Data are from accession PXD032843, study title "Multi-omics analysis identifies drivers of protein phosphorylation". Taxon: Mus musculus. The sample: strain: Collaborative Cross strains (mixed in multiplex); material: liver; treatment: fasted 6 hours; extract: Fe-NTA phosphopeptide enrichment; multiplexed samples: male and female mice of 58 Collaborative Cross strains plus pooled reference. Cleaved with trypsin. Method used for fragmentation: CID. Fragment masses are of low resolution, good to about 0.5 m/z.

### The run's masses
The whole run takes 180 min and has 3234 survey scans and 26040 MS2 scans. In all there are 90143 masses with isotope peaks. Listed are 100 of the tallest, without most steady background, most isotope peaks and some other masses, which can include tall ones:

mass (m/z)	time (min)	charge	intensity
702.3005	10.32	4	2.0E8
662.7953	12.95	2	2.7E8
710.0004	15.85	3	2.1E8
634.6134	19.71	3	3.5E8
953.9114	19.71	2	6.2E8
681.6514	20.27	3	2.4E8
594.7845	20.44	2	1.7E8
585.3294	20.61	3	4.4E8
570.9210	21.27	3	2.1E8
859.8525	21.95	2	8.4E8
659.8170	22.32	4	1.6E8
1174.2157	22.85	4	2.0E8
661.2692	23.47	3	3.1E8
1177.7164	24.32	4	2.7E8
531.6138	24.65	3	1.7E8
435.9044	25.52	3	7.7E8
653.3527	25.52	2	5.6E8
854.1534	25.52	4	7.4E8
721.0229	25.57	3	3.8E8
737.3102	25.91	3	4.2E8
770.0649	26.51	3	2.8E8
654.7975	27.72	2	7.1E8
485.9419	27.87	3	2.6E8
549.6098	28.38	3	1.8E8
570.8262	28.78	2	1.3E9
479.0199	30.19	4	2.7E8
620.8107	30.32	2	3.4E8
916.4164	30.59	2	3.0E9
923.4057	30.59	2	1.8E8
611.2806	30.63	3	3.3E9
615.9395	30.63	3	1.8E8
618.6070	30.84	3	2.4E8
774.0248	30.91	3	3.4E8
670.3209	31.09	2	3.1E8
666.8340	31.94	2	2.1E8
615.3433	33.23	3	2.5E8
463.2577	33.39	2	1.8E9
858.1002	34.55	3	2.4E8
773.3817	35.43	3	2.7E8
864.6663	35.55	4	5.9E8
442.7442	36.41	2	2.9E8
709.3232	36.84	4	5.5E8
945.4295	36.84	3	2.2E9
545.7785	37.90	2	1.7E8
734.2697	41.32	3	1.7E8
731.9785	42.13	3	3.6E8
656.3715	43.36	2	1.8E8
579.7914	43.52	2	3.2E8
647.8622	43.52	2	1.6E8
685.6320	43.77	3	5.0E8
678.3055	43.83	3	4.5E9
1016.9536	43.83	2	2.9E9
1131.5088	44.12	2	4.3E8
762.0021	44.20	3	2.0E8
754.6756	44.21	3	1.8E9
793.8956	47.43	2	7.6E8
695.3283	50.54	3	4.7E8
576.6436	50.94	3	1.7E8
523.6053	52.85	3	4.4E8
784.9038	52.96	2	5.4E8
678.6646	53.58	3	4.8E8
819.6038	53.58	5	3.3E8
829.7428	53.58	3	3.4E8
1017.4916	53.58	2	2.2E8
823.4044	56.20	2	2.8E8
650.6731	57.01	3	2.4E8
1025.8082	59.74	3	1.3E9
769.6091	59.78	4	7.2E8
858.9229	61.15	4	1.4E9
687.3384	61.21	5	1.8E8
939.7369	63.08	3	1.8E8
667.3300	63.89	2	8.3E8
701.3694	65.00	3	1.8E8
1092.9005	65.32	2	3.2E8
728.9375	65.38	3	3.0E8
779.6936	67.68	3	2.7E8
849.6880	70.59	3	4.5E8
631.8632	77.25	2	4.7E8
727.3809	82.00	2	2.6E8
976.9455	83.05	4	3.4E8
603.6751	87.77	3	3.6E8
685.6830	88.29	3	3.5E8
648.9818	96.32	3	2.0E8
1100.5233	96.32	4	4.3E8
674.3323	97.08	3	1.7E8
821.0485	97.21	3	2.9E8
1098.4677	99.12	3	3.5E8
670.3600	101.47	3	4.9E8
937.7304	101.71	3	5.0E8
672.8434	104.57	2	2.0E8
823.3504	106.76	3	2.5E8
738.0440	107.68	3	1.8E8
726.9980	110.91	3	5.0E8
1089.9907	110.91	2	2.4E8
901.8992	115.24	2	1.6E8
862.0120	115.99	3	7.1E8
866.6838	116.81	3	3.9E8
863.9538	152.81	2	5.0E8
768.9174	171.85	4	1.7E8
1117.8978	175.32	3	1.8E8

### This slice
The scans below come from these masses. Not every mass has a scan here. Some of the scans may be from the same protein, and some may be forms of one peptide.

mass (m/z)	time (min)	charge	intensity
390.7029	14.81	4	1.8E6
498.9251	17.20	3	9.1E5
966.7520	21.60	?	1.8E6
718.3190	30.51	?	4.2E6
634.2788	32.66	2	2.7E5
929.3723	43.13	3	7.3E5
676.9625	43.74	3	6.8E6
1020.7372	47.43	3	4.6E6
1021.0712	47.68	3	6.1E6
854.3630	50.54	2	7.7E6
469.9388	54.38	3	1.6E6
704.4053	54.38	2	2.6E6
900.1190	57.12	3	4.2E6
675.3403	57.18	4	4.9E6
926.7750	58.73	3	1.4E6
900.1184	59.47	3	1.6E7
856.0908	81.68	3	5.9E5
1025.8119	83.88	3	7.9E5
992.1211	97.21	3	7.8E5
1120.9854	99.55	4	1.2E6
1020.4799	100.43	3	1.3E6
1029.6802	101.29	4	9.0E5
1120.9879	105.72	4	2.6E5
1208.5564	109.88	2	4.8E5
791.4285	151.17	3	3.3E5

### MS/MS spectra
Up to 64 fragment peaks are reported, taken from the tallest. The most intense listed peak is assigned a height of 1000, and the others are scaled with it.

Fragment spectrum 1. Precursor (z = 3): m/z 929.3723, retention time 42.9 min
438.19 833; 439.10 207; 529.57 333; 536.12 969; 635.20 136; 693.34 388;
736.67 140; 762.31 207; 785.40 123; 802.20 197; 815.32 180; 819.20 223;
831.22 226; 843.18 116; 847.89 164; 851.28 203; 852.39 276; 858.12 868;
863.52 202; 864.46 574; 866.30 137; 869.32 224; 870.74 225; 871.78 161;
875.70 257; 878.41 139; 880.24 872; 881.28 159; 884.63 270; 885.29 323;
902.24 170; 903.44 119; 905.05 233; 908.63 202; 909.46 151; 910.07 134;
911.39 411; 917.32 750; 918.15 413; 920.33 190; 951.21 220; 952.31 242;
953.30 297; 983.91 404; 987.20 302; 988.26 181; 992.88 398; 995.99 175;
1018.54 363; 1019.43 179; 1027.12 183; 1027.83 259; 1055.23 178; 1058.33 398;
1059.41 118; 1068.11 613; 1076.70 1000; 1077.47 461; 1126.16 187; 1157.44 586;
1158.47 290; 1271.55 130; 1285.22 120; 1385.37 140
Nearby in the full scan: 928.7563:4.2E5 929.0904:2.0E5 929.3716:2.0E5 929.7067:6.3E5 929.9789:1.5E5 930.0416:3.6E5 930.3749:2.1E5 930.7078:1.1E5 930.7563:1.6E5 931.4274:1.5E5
Marked peaks: 438.19 = y4-H3PO4 | 536.12 = y4 | 635.20 = y5 | 693.34 = b12^2 | 762.31 = b5 | 815.32 = y13^2 | 819.20 = b6 | 851.28 = y7 | 864.46 = y14^2 | 952.31 = y8 | 983.91 = b17-H3PO4^2 or y17^2 | 987.20 = b8 | 988.26 = b8 13C | 1058.33 = b9 | 1059.41 = b9 13C | 1076.70 = b18^2 or b19-H3PO4^2 | 1126.16 = b19^2 | 1157.44 = b10 | 1158.47 = b10 13C | 1271.55 = b11 | 1385.37 = b12
Top hit: (tmt)-VGEC(cam)SGPAAVNNS(ph)S(ph)DTESVPS(ph)PR
Posterior probability: 0.35
Alternative assignments: (tmt)-VGEC(cam)SGPAAVNNSS(ph)DTES(ph)VPS(ph)PR - 0.25; (tmt)-VGEC(cam)SGPAAVNNSSDT(ph)ES(ph)VPS(ph)PR - 0.15; (tmt)-VGEC(cam)SGPAAVNNSS(ph)DT(ph)ESVPS(ph)PR - 0.10
Too few site-determining ions to place the modification firmly.

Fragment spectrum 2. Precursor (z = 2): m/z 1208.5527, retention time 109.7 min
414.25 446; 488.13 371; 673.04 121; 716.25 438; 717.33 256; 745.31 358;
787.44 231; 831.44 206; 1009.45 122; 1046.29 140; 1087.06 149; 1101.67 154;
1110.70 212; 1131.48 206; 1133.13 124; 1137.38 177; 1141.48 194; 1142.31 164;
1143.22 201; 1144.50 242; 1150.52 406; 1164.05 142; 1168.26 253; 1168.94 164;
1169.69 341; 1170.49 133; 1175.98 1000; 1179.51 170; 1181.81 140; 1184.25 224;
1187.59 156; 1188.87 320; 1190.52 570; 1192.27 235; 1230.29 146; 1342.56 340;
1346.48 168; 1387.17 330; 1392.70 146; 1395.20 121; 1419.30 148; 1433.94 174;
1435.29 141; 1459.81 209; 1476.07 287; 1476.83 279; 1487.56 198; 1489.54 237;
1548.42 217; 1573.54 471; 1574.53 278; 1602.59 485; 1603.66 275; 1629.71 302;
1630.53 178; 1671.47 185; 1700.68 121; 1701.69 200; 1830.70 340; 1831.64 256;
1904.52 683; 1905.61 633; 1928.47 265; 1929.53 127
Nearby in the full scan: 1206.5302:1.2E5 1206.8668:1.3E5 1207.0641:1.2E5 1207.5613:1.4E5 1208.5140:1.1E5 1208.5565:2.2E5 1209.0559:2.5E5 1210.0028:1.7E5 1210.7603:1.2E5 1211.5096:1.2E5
Marked peaks: 414.25 = b2 | 488.13 = y4 | 716.25 = y6 | 745.31 = b5 | 787.44 = y14-H3PO4^2 | 831.44 = y7 | 1009.45 = y18-H3PO4^2 | 1141.48 = b9-H3PO4 | 1142.31 = b9-H3PO4 13C | 1487.56 = b12-H3PO4 | 1573.54 = y14-H3PO4 | 1574.53 = y13 | 1602.59 = b13-H3PO4 | 1603.66 = b13-H3PO4 13C | 1671.47 = y14 | 1700.68 = b13 | 1701.69 = b14-H3PO4 | 1830.70 = b15-H3PO4 | 1831.64 = b15-H3PO4 13C | 1905.61 = y16
Top hit: (tmt)-ALPSFPTS(ph)EC(cam)VSDVEPDTR
Posterior probability: 0.50
Alternative assignments: (tmt)-ALPSFPTSEC(cam)VS(ph)DVEPDTR - 0.25; (tmt)-ALPSFPT(ph)SEC(cam)VSDVEPDTR - 0.20
Too few site-determining ions to place the modification firmly.

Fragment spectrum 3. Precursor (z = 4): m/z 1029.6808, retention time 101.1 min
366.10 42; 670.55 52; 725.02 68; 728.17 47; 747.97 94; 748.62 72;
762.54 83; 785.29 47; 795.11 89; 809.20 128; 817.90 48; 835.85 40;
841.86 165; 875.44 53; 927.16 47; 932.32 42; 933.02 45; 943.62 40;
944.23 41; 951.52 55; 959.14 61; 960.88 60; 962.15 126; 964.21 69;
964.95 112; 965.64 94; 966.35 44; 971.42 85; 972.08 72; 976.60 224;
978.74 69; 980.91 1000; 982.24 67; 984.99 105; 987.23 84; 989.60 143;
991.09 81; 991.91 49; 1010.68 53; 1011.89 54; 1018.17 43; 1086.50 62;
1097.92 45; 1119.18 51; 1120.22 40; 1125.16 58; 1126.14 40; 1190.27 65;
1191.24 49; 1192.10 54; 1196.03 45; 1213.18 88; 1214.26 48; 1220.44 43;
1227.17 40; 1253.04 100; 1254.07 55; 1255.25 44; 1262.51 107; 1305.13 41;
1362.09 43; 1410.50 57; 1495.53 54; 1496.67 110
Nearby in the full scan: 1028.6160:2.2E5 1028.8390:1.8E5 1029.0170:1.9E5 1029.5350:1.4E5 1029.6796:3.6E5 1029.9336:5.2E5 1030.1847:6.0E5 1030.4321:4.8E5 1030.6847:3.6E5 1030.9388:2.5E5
Marked peaks: 762.54 = b19-H3PO4^3 | 795.11 = b19^3 or y21-H3PO4^3 | 841.86 = b21-H3PO4^3 | 875.44 = y7 | 1086.50 = b18-H3PO4^2 | 1253.04 = b32-H3PO4^3 | 1262.51 = b21-H3PO4^2 | 1495.53 = y13
Top hit: (tmt)-ADGATS(ph)DDLDLHDDRLSYLS(ph)APGSEYSM(ox)YSTDSR
Posterior probability: 0.15
Alternative assignments: (tmt)-ADGAT(ph)SDDLDLHDDRLSYLS(ph)APGSEYSM(ox)YSTDSR - 0.15; (tmt)-ADGATS(ph)DDLDLHDDRLS(ph)YLSAPGSEYSM(ox)YSTDSR - 0.10; (tmt)-ADGAT(ph)SDDLDLHDDRLS(ph)YLSAPGSEYSM(ox)YSTDSR - 0.10
Too few site-determining ions to place the modification firmly.

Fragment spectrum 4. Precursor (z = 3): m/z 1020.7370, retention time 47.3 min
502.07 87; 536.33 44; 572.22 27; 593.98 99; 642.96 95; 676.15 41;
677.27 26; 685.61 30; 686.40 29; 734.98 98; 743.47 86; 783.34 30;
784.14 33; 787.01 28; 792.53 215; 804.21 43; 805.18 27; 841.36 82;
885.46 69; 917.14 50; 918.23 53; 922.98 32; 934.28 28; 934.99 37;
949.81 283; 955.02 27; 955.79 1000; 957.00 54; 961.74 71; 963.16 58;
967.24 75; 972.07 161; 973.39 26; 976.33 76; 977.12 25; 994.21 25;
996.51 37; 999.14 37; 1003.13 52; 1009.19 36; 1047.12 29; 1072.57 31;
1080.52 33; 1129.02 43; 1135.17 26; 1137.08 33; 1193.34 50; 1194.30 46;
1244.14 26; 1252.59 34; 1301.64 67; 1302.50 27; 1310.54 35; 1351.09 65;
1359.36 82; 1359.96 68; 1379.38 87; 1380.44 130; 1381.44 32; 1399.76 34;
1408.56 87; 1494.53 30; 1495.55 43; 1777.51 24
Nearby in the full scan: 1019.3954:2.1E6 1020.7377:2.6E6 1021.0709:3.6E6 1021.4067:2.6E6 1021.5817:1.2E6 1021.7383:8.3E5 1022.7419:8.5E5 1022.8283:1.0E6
Marked peaks: 502.07 = b8^2 | 536.33 = b9-H3PO4^2 | 593.98 = b10-H3PO4^2 | 642.96 = b10^2 | 676.15 = y6 | 734.98 = b12-H3PO4^2 | 792.53 = b13-H3PO4^2 | 804.21 = y7 | 805.18 = y7 13C | 841.36 = b13^2 | 885.46 = b15-H3PO4^2 | 934.28 = b15^2 | 1072.57 = b17^2 | 1129.02 = b18^2 | 1244.14 = b21-H3PO4^2 | 1252.59 = y22-H3PO4^2 | 1359.36 = b23-H3PO4^2 | 1379.38 = y12 | 1494.53 = y13
Top hit: (tmt)-TGASQGRDS(ph)DS(ph)DDGEFEIQAEDDAR
Posterior probability: 0.50
Alternative assignments: (tmt)-TGAS(ph)QGRDSDS(ph)DDGEFEIQAEDDAR - 0.30; (tmt)-T(ph)GASQGRDSDS(ph)DDGEFEIQAEDDAR - 0.15
Too few site-determining ions to place the modification firmly.

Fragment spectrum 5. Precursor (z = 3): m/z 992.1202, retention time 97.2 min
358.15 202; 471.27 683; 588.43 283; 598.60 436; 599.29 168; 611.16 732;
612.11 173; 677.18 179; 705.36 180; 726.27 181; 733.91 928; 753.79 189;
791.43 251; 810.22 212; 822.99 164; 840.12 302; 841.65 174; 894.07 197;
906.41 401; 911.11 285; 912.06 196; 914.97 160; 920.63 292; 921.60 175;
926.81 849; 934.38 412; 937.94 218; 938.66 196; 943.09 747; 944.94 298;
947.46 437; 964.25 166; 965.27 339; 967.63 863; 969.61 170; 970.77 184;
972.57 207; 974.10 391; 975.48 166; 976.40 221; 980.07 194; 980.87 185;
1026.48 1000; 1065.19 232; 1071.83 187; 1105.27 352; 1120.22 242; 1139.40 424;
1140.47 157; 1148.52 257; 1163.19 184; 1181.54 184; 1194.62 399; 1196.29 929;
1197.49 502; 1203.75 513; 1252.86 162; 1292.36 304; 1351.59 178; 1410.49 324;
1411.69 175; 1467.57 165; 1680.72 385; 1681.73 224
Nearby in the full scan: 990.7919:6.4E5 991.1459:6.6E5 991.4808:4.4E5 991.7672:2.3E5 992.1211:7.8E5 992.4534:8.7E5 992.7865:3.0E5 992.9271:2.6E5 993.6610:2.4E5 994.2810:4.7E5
Marked peaks: 358.15 = b1 | 471.27 = b2 | 598.60 = y11^2 or y18-H2O^3 | 611.16 = y5 | 612.11 = y5 13C | 677.18 = y13^2 | 705.36 = y14^2 | 726.27 = y6 | 733.91 = y15^2 | 791.43 = y16^2 or b14-H3PO4^2 | 840.12 = y7 or b14^2 | 841.65 = y17^2 | 906.41 = y18^2 | 911.11 = y8 | 912.06 = y8 13C | 1120.22 = y22^2 | 1139.40 = y10 | 1140.47 = y10 13C | 1163.19 = b8 | 1196.29 = y11 | 1203.75 = y23^2 | 1252.86 = y24^2 | 1292.36 = b9 | 1351.59 = b25-H3PO4^2 | 1410.49 = b11-H3PO4 | 1467.57 = b12-H3PO4 | 1680.72 = b15-H3PO4 | 1681.73 = b15-H3PO4 13C
Top hit: (tmt)-QIPS(ph)AEDLETDGGGVGPMANDGLEHR
Posterior probability: 0.98

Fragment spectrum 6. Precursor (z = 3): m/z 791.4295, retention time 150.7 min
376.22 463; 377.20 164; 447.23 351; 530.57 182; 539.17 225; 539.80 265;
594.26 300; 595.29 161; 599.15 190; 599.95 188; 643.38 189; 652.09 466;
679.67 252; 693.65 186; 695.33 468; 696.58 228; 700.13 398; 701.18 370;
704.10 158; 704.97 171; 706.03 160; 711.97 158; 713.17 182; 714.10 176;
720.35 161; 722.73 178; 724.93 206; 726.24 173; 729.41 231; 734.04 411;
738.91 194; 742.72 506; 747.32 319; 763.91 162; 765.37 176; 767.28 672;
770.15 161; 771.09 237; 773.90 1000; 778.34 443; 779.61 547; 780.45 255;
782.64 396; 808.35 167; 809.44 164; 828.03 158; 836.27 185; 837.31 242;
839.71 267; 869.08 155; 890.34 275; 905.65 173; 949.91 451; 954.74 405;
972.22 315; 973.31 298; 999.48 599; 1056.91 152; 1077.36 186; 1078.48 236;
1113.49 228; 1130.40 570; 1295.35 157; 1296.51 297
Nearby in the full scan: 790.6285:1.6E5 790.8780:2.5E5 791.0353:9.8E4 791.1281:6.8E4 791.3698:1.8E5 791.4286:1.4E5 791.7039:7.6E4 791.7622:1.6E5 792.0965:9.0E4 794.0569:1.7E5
Marked peaks: 376.22 = y1 | 447.23 = y2 | 594.26 = y3 | 652.09 = y10^2 | 695.33 = y4 | 734.04 = b13-H3PO4^2 | 742.72 = y11^2 | 747.32 = b12^2 | 773.90 = b13-H2O^2 | 778.34 = y12^2 | 782.64 = b13^2 | 808.35 = y5 | 839.71 = b14^2 | 890.34 = b15^2 | 949.91 = y16^2 or b17-H3PO4^2 | 999.48 = b17^2
Top hit: (tmt)-FPSSGLAT(ph)PQPTALTFAK(tmt)
Posterior probability: 0.45
Alternative assignments: (tmt)-FPS(ph)SGLATPQPTALTFAK(tmt) - 0.40; (tmt)-FPSS(ph)GLATPQPTALTFAK(tmt) - 0.15
Too few site-determining ions to place the modification firmly.

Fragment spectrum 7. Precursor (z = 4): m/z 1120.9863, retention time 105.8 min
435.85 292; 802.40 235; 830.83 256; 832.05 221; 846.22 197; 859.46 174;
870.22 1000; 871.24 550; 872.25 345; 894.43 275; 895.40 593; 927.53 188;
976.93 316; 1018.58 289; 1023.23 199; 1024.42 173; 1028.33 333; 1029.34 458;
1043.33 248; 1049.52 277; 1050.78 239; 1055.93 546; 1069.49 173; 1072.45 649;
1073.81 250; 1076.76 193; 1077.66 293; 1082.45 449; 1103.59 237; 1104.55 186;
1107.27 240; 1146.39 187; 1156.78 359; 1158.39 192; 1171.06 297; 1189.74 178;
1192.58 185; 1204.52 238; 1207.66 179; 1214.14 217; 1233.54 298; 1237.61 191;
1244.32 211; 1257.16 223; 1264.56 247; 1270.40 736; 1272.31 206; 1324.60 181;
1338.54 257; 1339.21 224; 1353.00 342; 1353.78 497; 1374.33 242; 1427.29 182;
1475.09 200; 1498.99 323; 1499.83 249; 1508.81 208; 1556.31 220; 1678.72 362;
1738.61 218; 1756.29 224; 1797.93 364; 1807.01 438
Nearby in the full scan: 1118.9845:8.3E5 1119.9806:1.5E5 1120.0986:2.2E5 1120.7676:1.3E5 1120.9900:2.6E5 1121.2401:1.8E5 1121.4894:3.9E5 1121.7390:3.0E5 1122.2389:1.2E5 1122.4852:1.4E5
Marked peaks: 435.85 = y8^2 | 802.40 = b11^2 | 830.83 = b12^2 | 859.46 = b13^2 | 870.22 = y8 | 871.24 = y8 13C | 1028.33 = y10 | 1029.34 = y19^2 | 1498.99 = b24^2
Top hit: (tmt)-HTSDY(ph)EDTDTEGGAYTDQELDETLNDEVGTPPESAITR
Posterior probability: 0.15
Alternative assignments: (tmt)-HTSDYEDT(ph)DTEGGAYTDQELDETLNDEVGTPPESAITR - 0.10; (tmt)-HTSDYEDTDT(ph)EGGAYTDQELDETLNDEVGTPPESAITR - 0.10; (tmt)-HTS(ph)DYEDTDTEGGAYTDQELDETLNDEVGTPPESAITR - 0.10
Too few site-determining ions to place the modification firmly.

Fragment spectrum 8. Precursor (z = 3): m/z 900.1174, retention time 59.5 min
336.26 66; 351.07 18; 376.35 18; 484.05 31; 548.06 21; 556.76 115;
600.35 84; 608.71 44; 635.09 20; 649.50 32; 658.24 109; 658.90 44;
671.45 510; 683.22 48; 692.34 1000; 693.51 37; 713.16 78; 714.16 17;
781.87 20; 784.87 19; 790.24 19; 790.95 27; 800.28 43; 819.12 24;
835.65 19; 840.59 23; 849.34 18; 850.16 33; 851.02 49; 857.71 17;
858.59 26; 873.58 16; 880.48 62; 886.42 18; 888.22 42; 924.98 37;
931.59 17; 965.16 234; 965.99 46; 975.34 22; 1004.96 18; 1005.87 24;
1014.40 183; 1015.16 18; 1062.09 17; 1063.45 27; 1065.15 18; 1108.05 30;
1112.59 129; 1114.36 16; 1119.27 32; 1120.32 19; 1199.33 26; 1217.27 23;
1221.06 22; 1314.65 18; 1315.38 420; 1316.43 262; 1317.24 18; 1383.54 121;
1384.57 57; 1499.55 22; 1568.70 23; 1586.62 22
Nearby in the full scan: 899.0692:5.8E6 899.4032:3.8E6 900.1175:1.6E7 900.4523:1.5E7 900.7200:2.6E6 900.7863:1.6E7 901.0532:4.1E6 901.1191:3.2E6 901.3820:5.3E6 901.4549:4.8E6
Marked peaks: 336.26 = y4^2 | 484.05 = b2 | 556.76 = y8^2 | 600.35 = y9^2 | 658.24 = b11^2 | 671.45 = y4 | 683.22 = y11-H2O^2 | 692.34 = y11^2 | 800.28 = y5 | 819.12 = y14^2 | 850.16 = b6 | 924.98 = y16^2 | 965.16 = b7 | 965.99 = b7 13C | 975.34 = y17^2 | 1014.40 = b18^2 | 1108.05 = y20^2 | 1112.59 = y8 | 1119.27 = b9 | 1120.32 = b9 13C | 1314.65 = b12-H3PO4 | 1315.38 = b11 | 1316.43 = b11 13C | 1383.54 = y11 | 1384.57 = y11 13C | 1499.55 = b13 | 1586.62 = b14
Top hit: (tmt)-SS(ph)PPATDPGPVPSSPSQEPPTK(tmt)
Posterior probability: 0.85
Alternative assignments: (tmt)-S(ph)SPPATDPGPVPSSPSQEPPTK(tmt) - 0.10
Too few site-determining ions to place the modification firmly.

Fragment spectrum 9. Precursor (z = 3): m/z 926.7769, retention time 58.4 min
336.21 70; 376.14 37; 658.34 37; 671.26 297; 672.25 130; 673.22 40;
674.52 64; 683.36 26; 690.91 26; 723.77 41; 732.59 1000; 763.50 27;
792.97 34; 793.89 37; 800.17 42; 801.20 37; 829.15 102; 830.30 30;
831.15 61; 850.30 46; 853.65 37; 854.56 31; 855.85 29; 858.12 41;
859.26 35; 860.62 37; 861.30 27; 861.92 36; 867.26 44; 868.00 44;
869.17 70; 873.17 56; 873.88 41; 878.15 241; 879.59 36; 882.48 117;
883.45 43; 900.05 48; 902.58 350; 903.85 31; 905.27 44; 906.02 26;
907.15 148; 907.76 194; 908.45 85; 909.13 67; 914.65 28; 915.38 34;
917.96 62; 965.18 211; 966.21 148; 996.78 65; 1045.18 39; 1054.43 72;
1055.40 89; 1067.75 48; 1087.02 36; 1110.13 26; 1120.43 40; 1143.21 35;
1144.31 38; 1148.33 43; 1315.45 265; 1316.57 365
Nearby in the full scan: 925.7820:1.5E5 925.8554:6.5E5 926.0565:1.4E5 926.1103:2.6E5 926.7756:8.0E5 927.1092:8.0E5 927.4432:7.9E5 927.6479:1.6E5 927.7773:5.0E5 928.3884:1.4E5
Against scan 8, this peptide measures about 79.98 Da heavier. Shared peaks include scan 8's b6, b11 and y4. Shifted by that mass, divided by the ion's charge: scan 8's y11^2 to 732.59.
Marked peaks: 376.14 = y1 | 671.26 = y4 | 672.25 = y4 13C | 683.36 = y11-H3PO4^2 | 732.59 = y11^2 | 850.30 = b6 | 867.26 = b7-H3PO4 | 882.48 = b15^2 | 907.76 = y15^2 | 965.18 = b7 or y16^2 | 1315.45 = b11
Top hit: (tmt)-SS(ph)PPATDPGPVPSS(ph)PSQEPPTK(tmt)
Posterior probability: 0.50
Alternative assignments: (tmt)-SS(ph)PPATDPGPVPSSPS(ph)QEPPTK(tmt) - 0.20; (tmt)-SS(ph)PPATDPGPVPS(ph)SPSQEPPTK(tmt) - 0.10; (tmt)-S(ph)SPPATDPGPVPSS(ph)PSQEPPTK(tmt) - 0.10
Too few site-determining ions to place the modification firmly.

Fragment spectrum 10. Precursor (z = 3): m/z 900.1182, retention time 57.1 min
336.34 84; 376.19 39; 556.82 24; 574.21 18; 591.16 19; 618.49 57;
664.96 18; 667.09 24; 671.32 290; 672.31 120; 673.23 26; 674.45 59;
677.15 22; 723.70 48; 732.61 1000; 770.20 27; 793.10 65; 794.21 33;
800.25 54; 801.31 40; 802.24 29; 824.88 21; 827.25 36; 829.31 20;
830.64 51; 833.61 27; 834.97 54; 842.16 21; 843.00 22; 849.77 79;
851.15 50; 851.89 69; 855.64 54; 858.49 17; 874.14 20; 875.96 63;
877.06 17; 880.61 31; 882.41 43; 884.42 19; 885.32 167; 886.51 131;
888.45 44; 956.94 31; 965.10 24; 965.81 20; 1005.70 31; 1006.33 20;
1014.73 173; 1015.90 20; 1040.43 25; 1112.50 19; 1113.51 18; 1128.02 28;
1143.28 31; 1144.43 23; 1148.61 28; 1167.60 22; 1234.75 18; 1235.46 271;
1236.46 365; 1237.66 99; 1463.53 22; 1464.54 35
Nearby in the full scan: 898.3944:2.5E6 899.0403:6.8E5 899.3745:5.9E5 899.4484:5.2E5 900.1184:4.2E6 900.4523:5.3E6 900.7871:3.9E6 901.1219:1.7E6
Same precursor as scan 8, but 2 min earlier. A modification may sit on another residue here, which would move the fragments between the two sites. The peaks in common include that scan's b18^2, y4, y4^2, y5, y8 and y8^2.
Marked peaks: 336.34 = y4^2 | 556.82 = y8^2 | 574.21 = y3 | 671.32 = y4 | 672.31 = y4 13C | 732.61 = y11^2 | 770.20 = b6 | 800.25 = y5 | 885.32 = b7 | 1014.73 = b18^2 | 1112.50 = y8 | 1235.46 = b11 | 1463.53 = y11
Top hit: (tmt)-SSPPATDPGPVPSS(ph)PSQEPPTK(tmt)
Posterior probability: 0.85
Alternative assignments: (tmt)-SSPPATDPGPVPS(ph)SPSQEPPTK(tmt) - 0.10
Too few site-determining ions to place the modification firmly.

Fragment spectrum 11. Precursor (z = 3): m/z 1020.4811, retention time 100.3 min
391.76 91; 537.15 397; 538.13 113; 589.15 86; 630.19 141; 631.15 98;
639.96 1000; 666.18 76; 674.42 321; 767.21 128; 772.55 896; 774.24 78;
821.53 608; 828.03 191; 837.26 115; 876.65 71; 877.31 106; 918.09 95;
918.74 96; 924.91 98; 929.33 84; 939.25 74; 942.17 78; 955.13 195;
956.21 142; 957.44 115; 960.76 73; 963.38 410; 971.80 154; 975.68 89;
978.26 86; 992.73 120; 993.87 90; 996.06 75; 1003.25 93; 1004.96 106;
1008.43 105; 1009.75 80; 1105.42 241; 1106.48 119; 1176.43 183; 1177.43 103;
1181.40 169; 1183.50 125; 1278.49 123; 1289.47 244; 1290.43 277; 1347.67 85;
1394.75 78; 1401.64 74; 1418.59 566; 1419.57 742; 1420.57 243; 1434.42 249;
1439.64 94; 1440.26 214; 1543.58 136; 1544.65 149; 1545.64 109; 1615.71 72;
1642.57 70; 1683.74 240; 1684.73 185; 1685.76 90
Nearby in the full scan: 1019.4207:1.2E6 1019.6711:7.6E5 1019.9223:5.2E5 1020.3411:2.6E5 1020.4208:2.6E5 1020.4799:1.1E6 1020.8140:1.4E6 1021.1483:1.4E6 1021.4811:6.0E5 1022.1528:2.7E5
Marked peaks: 537.15 = y5 | 538.13 = y5 13C | 630.19 = b4 | 639.96 = y12^2 | 666.18 = y6 | 674.42 = y13-H3PO4^2 | 767.21 = y7 | 772.55 = y14^2 or y15-H3PO4^2 | 774.24 = b6 | 821.53 = y15^2 | 876.65 = y16-H2O^2 | 939.25 = b17-H3PO4^2 | 942.17 = y17^2 | 978.26 = y18^2 | 1105.42 = b9 | 1106.48 = b9 13C | 1176.43 = b10 | 1177.43 = b10 13C | 1181.40 = y11 | 1278.49 = y12 | 1289.47 = b11 | 1401.64 = b12-NH3 | 1418.59 = b12 | 1543.58 = y15-H3PO4 | 1544.65 = y14 | 1545.64 = y14 13C | 1683.74 = b15-H3PO4 | 1684.73 = b15-H3PO4 13C
Top hit: (tmt)-TSVLGSSEDAIEPVS(ph)PPEGMTEPGHAR
Posterior probability: 0.99

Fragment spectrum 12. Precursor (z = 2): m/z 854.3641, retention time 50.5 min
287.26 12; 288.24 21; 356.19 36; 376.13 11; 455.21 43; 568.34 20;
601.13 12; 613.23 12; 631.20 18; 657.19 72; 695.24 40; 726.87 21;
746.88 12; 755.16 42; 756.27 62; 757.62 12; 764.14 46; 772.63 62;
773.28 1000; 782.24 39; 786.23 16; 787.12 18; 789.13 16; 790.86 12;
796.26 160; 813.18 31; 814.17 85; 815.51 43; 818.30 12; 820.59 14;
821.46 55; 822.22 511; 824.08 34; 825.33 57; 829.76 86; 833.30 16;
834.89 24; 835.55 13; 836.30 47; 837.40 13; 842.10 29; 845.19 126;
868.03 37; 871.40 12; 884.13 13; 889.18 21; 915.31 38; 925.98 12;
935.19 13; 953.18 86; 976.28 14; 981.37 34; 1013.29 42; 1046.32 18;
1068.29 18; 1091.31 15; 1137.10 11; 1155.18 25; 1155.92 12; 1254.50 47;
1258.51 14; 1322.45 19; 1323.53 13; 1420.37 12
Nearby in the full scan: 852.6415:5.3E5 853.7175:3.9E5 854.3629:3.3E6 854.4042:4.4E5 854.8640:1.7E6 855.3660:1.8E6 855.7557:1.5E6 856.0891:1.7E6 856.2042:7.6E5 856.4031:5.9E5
Marked peaks: 288.24 = y2 | 356.19 = b2-H3PO4 | 455.21 = b3-H3PO4 | 657.19 = b5-H3PO4 | 695.24 = y5 | 755.16 = b5 | 786.23 = b6-H3PO4 | 824.08 = y6 | 845.19 = p-H2O^2 | 915.31 = b7-H3PO4 | 953.18 = y7 | 1013.29 = b7 | 1046.32 = b8-H3PO4 | 1155.18 = y9 | 1254.50 = y10 | 1322.45 = b10-H3PO4
Top hit: (tmt)-GS(ph)VSDEEMM(ox)ELR
Posterior probability: 0.75
Alternative assignments: (tmt)-GS(ph)VSDEEM(ox)MELR - 0.25
Too few site-determining ions to place the modification firmly.

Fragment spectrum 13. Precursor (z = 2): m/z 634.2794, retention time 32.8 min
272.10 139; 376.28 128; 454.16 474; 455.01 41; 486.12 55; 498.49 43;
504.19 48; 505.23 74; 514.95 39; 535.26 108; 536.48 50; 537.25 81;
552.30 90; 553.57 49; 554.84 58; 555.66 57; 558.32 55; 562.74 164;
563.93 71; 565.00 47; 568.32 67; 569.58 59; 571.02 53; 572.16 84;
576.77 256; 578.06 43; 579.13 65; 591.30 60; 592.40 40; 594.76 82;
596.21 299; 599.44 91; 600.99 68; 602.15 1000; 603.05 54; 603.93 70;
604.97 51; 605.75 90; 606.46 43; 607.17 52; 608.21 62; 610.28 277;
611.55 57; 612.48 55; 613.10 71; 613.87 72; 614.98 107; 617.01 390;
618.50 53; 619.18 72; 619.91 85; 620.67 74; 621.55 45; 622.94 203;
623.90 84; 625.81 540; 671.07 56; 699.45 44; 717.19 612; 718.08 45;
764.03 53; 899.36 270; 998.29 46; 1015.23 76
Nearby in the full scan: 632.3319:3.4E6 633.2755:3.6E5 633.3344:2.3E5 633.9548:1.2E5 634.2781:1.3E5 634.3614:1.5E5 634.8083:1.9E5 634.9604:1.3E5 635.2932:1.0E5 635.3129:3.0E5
Marked peaks: no ion series assigned
Top hit: no reliable match

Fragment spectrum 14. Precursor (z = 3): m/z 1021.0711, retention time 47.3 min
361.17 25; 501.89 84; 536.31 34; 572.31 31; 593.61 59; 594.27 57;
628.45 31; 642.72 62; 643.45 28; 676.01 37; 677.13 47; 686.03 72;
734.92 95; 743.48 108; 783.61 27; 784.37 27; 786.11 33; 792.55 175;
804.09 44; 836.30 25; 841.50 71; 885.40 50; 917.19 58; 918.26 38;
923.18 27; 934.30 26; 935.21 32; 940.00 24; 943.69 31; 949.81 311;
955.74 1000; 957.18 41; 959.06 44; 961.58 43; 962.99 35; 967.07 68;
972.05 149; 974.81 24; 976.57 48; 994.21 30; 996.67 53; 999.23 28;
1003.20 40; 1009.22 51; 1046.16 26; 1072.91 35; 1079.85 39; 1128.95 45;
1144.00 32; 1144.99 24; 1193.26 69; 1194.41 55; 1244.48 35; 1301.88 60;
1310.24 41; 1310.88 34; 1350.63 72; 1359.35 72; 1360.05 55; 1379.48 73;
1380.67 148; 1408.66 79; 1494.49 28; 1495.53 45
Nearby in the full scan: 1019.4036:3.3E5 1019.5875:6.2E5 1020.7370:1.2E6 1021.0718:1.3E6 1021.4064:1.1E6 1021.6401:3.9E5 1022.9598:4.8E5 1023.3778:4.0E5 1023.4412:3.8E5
Marked peaks: 361.17 = y3 | 501.89 = b8^2 | 536.31 = b9-H3PO4^2 | 593.61 = b10-H3PO4^2 | 676.01 = y6 | 677.13 = b11-H3PO4^2 | 734.92 = b12-H3PO4^2 | 783.61 = b12^2 | 786.11 = y7-H2O | 792.55 = b13-H3PO4^2 | 804.09 = y7 | 885.40 = b15-H3PO4^2 | 917.19 = y8 | 918.26 = y8 13C | 934.30 = b15^2 | 1046.16 = y9 | 1079.85 = b18-H3PO4^2 | 1128.95 = b18^2 | 1144.00 = b19-H3PO4^2 | 1379.48 = y12 | 1494.49 = y13
Top hit: (tmt)-TGASQGRDS(ph)DS(ph)DDGEFEIQAEDDAR at M+1
Posterior probability: 0.75
Alternative assignments: (tmt)-TGAS(ph)QGRDSDS(ph)DDGEFEIQAEDDAR at M+1 - 0.10; (tmt)-T(ph)GASQGRDSDS(ph)DDGEFEIQAEDDAR at M+1 - 0.10
Too few site-determining ions to place the modification firmly.

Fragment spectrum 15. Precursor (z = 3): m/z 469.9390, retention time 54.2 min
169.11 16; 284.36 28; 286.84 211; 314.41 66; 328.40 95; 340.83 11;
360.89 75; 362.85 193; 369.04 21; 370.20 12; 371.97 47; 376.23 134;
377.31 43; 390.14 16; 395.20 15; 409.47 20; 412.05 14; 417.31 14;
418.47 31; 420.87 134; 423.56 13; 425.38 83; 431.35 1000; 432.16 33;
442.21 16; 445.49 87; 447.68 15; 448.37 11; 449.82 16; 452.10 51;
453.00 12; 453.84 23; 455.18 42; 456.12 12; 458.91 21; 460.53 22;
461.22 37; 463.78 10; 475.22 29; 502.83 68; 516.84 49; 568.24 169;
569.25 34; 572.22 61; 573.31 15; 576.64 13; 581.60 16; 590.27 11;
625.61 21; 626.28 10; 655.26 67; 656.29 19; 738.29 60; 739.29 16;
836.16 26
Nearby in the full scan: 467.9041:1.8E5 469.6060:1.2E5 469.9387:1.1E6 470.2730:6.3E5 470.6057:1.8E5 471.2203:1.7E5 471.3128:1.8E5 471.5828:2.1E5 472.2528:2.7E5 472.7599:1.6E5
Marked peaks: 286.84 = y3^2 | 328.40 = b5^2 or y4-H3PO4^2 | 376.23 = y1 | 420.87 = y5^2 | 455.18 = b3 | 456.12 = b3 13C | 475.22 = y2 | 516.84 = b8^2 | 568.24 = b4 | 569.25 = b4 13C | 572.22 = y3 | 573.31 = y3 13C | 655.26 = b5 | 656.29 = b5 13C | 738.29 = b6-H3PO4 | 739.29 = b6-H3PO4 13C | 836.16 = b6
Top hit: (tmt)-PGAIST(ph)PVK(tmt)
Posterior probability: 0.98

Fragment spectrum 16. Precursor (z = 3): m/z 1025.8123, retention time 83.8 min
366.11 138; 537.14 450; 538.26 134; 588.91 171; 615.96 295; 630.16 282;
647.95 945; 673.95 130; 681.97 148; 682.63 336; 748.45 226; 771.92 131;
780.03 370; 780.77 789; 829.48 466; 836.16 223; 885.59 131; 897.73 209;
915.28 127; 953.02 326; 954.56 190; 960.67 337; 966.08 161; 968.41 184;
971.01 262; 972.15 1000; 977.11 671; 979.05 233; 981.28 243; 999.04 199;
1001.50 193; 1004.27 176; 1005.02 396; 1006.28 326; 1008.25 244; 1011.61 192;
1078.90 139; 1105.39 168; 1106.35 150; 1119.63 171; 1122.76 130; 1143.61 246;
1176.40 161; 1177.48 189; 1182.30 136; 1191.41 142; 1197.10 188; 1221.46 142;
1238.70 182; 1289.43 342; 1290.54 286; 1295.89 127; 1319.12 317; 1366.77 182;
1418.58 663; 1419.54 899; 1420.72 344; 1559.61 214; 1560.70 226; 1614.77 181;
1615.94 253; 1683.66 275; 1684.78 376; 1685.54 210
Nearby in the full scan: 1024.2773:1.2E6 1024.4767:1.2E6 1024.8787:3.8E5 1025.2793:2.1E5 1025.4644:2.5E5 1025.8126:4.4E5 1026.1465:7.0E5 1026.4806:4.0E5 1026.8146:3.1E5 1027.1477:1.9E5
Against scan 11, the neutral mass is about 15.99 Da heavier. Shared peaks include scan 11's b4, b9, b10, b11, b12 and y5. Moved by the same mass, divided by the ion's charge: that scan's y15^2 to 829.48.
Marked peaks: 537.14 = y5 | 538.26 = y5 13C | 630.16 = b4 | 780.77 = y14^2 | 829.48 = y15^2 | 971.01 = y9 | 1004.27 = b18-H3PO4^2 | 1105.39 = b9 | 1176.40 = b10 | 1289.43 = b11 | 1290.54 = b11 13C | 1366.77 = b25-H3PO4^2 | 1418.58 = b12 | 1559.61 = y15-H3PO4 | 1614.77 = b14 | 1683.66 = b15-H3PO4
Top hit: (tmt)-TSVLGSSEDAIEPVS(ph)PPEGM(ox)TEPGHAR
Posterior probability: 0.90

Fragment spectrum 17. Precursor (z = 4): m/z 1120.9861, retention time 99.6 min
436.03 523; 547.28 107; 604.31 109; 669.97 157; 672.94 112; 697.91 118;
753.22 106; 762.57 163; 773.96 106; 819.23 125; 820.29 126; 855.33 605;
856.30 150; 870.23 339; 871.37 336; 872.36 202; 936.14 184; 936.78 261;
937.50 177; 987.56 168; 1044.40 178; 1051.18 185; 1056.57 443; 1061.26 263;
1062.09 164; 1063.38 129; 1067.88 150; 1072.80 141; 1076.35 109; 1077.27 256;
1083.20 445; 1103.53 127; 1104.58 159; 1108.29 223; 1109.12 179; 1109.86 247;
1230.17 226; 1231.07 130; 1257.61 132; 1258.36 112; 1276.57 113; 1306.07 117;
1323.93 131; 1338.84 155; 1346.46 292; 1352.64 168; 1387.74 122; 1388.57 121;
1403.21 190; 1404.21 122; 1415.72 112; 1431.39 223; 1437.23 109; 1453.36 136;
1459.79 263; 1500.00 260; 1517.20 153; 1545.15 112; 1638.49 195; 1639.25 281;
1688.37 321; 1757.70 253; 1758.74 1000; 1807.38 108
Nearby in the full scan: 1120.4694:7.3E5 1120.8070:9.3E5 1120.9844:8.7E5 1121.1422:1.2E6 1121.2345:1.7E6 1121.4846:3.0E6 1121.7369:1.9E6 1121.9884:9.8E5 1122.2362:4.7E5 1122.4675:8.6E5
Marked peaks: 436.03 = y8^2 | 547.28 = y5 | 604.31 = y11^2 | 669.97 = b4 | 697.91 = b10^2 | 819.23 = b13^2 | 855.33 = b14^2 | 870.23 = y8 | 936.14 = b15^2 | 1044.40 = b17^2 | 1051.18 = y9 | 1077.27 = b7 | 1108.29 = y10 | 1109.12 = y10 13C
Top hit: (tmt)-HTSDYEDTDTEGGAYTDQELDETLNDEVGT(ph)PPESAITR
Posterior probability: 0.90

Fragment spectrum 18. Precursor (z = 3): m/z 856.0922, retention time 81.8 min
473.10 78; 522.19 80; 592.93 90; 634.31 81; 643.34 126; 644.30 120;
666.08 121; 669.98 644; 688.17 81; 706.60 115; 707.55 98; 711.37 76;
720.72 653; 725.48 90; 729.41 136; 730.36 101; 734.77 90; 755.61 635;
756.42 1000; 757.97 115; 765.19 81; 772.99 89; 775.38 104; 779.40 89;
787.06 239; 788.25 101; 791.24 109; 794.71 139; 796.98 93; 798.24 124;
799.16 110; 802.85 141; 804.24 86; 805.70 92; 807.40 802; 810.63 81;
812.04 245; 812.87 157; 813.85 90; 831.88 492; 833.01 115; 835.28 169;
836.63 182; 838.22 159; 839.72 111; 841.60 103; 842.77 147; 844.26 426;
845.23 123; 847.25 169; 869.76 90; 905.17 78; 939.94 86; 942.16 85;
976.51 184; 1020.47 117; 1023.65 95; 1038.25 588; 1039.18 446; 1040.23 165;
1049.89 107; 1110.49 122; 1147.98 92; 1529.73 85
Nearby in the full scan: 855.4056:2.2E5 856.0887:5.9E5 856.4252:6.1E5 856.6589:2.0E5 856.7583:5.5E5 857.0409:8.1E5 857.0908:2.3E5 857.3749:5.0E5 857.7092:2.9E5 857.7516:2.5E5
Marked peaks: 522.19 = b8^2 | 669.98 = b12-H2O^2 | 688.17 = b5 | 720.72 = b13-H2O^2 | 729.41 = b13^2 | 765.19 = b14^2 | 779.40 = y7-H2O | 905.17 = b18-H2O^2 | 939.94 = y19^2 | 1038.25 = y10 | 1039.18 = y10 13C
Top hit: (tmt)-GALGC(cam)PQEAATATAPGSGT(ph)AVTLR
Posterior probability: 0.25
Alternative assignments: (tmt)-GALGC(cam)PQEAATATAPGS(ph)GTAVTLR - 0.20; (tmt)-GALGC(cam)PQEAATATAPGSGTAVT(ph)LR - 0.10
Too few site-determining ions to place the modification firmly.

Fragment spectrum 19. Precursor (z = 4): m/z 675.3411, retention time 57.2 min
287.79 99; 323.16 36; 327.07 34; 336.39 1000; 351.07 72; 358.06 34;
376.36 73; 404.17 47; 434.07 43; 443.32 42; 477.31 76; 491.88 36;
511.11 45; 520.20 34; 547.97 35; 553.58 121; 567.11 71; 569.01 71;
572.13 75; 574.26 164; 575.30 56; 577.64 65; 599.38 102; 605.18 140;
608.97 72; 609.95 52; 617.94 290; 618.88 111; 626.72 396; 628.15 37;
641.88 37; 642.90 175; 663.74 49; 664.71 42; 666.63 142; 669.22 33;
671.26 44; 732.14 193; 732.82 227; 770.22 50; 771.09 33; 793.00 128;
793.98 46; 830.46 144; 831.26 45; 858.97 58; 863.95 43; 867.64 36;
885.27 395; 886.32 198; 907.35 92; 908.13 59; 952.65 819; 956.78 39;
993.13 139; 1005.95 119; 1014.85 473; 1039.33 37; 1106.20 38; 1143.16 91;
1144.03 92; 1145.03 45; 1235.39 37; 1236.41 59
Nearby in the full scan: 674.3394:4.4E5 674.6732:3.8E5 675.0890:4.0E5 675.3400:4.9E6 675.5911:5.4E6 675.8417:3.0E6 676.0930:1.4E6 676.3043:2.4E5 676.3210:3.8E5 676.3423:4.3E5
Same neutral mass as scan 10, at another charge and at about the same time. Recurring here: scan 10's b6, b7, b18^2, y3, y4, y4^2 and y11^2.
Marked peaks: 287.79 = y3^2 | 336.39 = y4^2 | 404.17 = b2 | 477.31 = y2 | 574.26 = y3 | 575.30 = y3 13C | 666.63 = b12^2 | 669.22 = b5 | 671.26 = y4 | 732.14 = y11^2 | 770.22 = b6 | 830.46 = y13^2 | 885.27 = b7 | 886.32 = b7 13C | 907.35 = y15^2 | 1014.85 = b18^2 | 1039.33 = b9
Top hit: (tmt)-SSPPATDPGPVPSS(ph)PSQEPPTK(tmt)
Posterior probability: 0.75
Alternative assignments: (tmt)-SSPPATDPGPVPS(ph)SPSQEPPTK(tmt) - 0.15; (tmt)-SSPPATDPGPVPSSPS(ph)QEPPTK(tmt) - 0.05
Too few site-determining ions to place the modification firmly.

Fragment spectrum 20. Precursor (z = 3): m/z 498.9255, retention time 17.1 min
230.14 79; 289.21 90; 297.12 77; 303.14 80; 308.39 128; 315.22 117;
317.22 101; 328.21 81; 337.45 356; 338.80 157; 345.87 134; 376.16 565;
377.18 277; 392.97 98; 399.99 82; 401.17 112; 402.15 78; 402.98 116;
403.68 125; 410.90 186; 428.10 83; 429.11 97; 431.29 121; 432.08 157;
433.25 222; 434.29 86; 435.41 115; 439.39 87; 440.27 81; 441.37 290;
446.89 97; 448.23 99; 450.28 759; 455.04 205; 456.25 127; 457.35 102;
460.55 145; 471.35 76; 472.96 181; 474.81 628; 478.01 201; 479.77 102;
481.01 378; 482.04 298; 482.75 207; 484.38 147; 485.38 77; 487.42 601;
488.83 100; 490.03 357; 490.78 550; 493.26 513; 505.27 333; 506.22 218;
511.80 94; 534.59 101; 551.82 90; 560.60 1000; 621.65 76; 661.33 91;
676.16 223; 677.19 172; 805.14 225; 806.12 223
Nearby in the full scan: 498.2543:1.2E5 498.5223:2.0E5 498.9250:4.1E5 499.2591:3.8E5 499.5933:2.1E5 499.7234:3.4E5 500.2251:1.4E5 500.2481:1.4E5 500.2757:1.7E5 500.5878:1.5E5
Marked peaks: 303.14 = b3^2 | 338.80 = b4^2 | 345.87 = y4^2 | 376.16 = y1 | 402.98 = b5^2 | 410.90 = b1 | 446.89 = b7-H3PO4^2 | 490.03 = b2-H2O | 505.27 = y2 | 560.60 = b8^2 | 676.16 = b4 | 805.14 = b5
Top hit: (tmt)-T(ph)PPAEGQEK(tmt)
Posterior probability: 0.98

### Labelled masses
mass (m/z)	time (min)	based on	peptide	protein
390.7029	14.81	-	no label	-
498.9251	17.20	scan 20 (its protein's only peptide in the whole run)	(tmt)-T(ph)PPAEGQEK(tmt)	Tsnax (rests on one peptide)
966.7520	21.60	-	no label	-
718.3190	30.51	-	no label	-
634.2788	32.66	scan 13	no label	-
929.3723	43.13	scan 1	(tmt)-VGEC(cam)SGPAAVNNS(ph)S(ph)DTESVPS(ph)PR (site uncertain)	Ncor2
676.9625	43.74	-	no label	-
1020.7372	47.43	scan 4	(tmt)-TGASQGRDS(ph)DS(ph)DDGEFEIQAEDDAR (site uncertain)	Ddx54
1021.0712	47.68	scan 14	(tmt)-TGASQGRDS(ph)DS(ph)DDGEFEIQAEDDAR at M+1 (site uncertain)	Ddx54
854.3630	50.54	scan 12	(tmt)-GS(ph)VSDEEMM(ox)ELR (site uncertain)	Lcp1
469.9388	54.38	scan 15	(tmt)-PGAIST(ph)PVK(tmt)	Tjp1
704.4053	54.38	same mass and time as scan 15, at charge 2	(tmt)-PGAIST(ph)PVK(tmt)	Tjp1
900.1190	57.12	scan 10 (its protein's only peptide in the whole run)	(tmt)-SSPPATDPGPVPSS(ph)PSQEPPTK(tmt) (site uncertain)	Ubxn1 (rests on one peptide)
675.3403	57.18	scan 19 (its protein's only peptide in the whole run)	(tmt)-SSPPATDPGPVPSS(ph)PSQEPPTK(tmt) (site uncertain)	Ubxn1 (rests on one peptide)
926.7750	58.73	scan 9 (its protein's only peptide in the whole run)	(tmt)-SS(ph)PPATDPGPVPSS(ph)PSQEPPTK(tmt) (site uncertain)	Ubxn1 (rests on one peptide)
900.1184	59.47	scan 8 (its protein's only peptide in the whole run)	(tmt)-SS(ph)PPATDPGPVPSSPSQEPPTK(tmt) (site uncertain)	Ubxn1 (rests on one peptide)
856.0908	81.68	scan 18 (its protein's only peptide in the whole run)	(tmt)-GALGC(cam)PQEAATATAPGSGT(ph)AVTLR (only a guess)	Slc30a10, if the peptide is right (rests on one peptide)
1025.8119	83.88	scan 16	(tmt)-TSVLGSSEDAIEPVS(ph)PPEGM(ox)TEPGHAR	Ncor2
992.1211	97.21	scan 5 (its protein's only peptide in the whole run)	(tmt)-QIPS(ph)AEDLETDGGGVGPMANDGLEHR	Hdac7 (rests on one peptide)
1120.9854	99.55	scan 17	(tmt)-HTSDYEDTDTEGGAYTDQELDETLNDEVGT(ph)PPESAITR	Tjp1
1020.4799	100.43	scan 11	(tmt)-TSVLGSSEDAIEPVS(ph)PPEGMTEPGHAR	Ncor2
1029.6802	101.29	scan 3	(tmt)-ADGATS(ph)DDLDLHDDRLSYLS(ph)APGSEYSM(ox)YSTDSR (only a guess)	Tjp1, if the peptide is right
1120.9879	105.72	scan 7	(tmt)-HTSDY(ph)EDTDTEGGAYTDQELDETLNDEVGTPPESAITR (only a guess)	Tjp1, if the peptide is right
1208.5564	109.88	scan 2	(tmt)-ALPSFPTS(ph)EC(cam)VSDVEPDTR (site uncertain)	Ddx54
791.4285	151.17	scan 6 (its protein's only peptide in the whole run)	(tmt)-FPSSGLAT(ph)PQPTALTFAK(tmt) (site uncertain)	Aup1 (rests on one peptide)

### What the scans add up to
- Scans 1, 11 and 16: 2 peptides of Nuclear receptor corepressor 2 (Ncor2, Q9WU42). These scans cover residues 730-752 and 2167-2193 of its 2472 residues.
- Scans 2, 4 and 14: 2 peptides of ATP-dependent RNA helicase DDX54 (Ddx54, Q8K4L0). These scans cover residues 30-54 and 63-81 of its 874 residues.
- Scans 15 and 17: 2 peptides of Tight junction protein 1 (Tjp1, P39447). These scans cover residues 349-357 and 839-876 of its 1745 residues. Scans 3 and 7 may belong here too.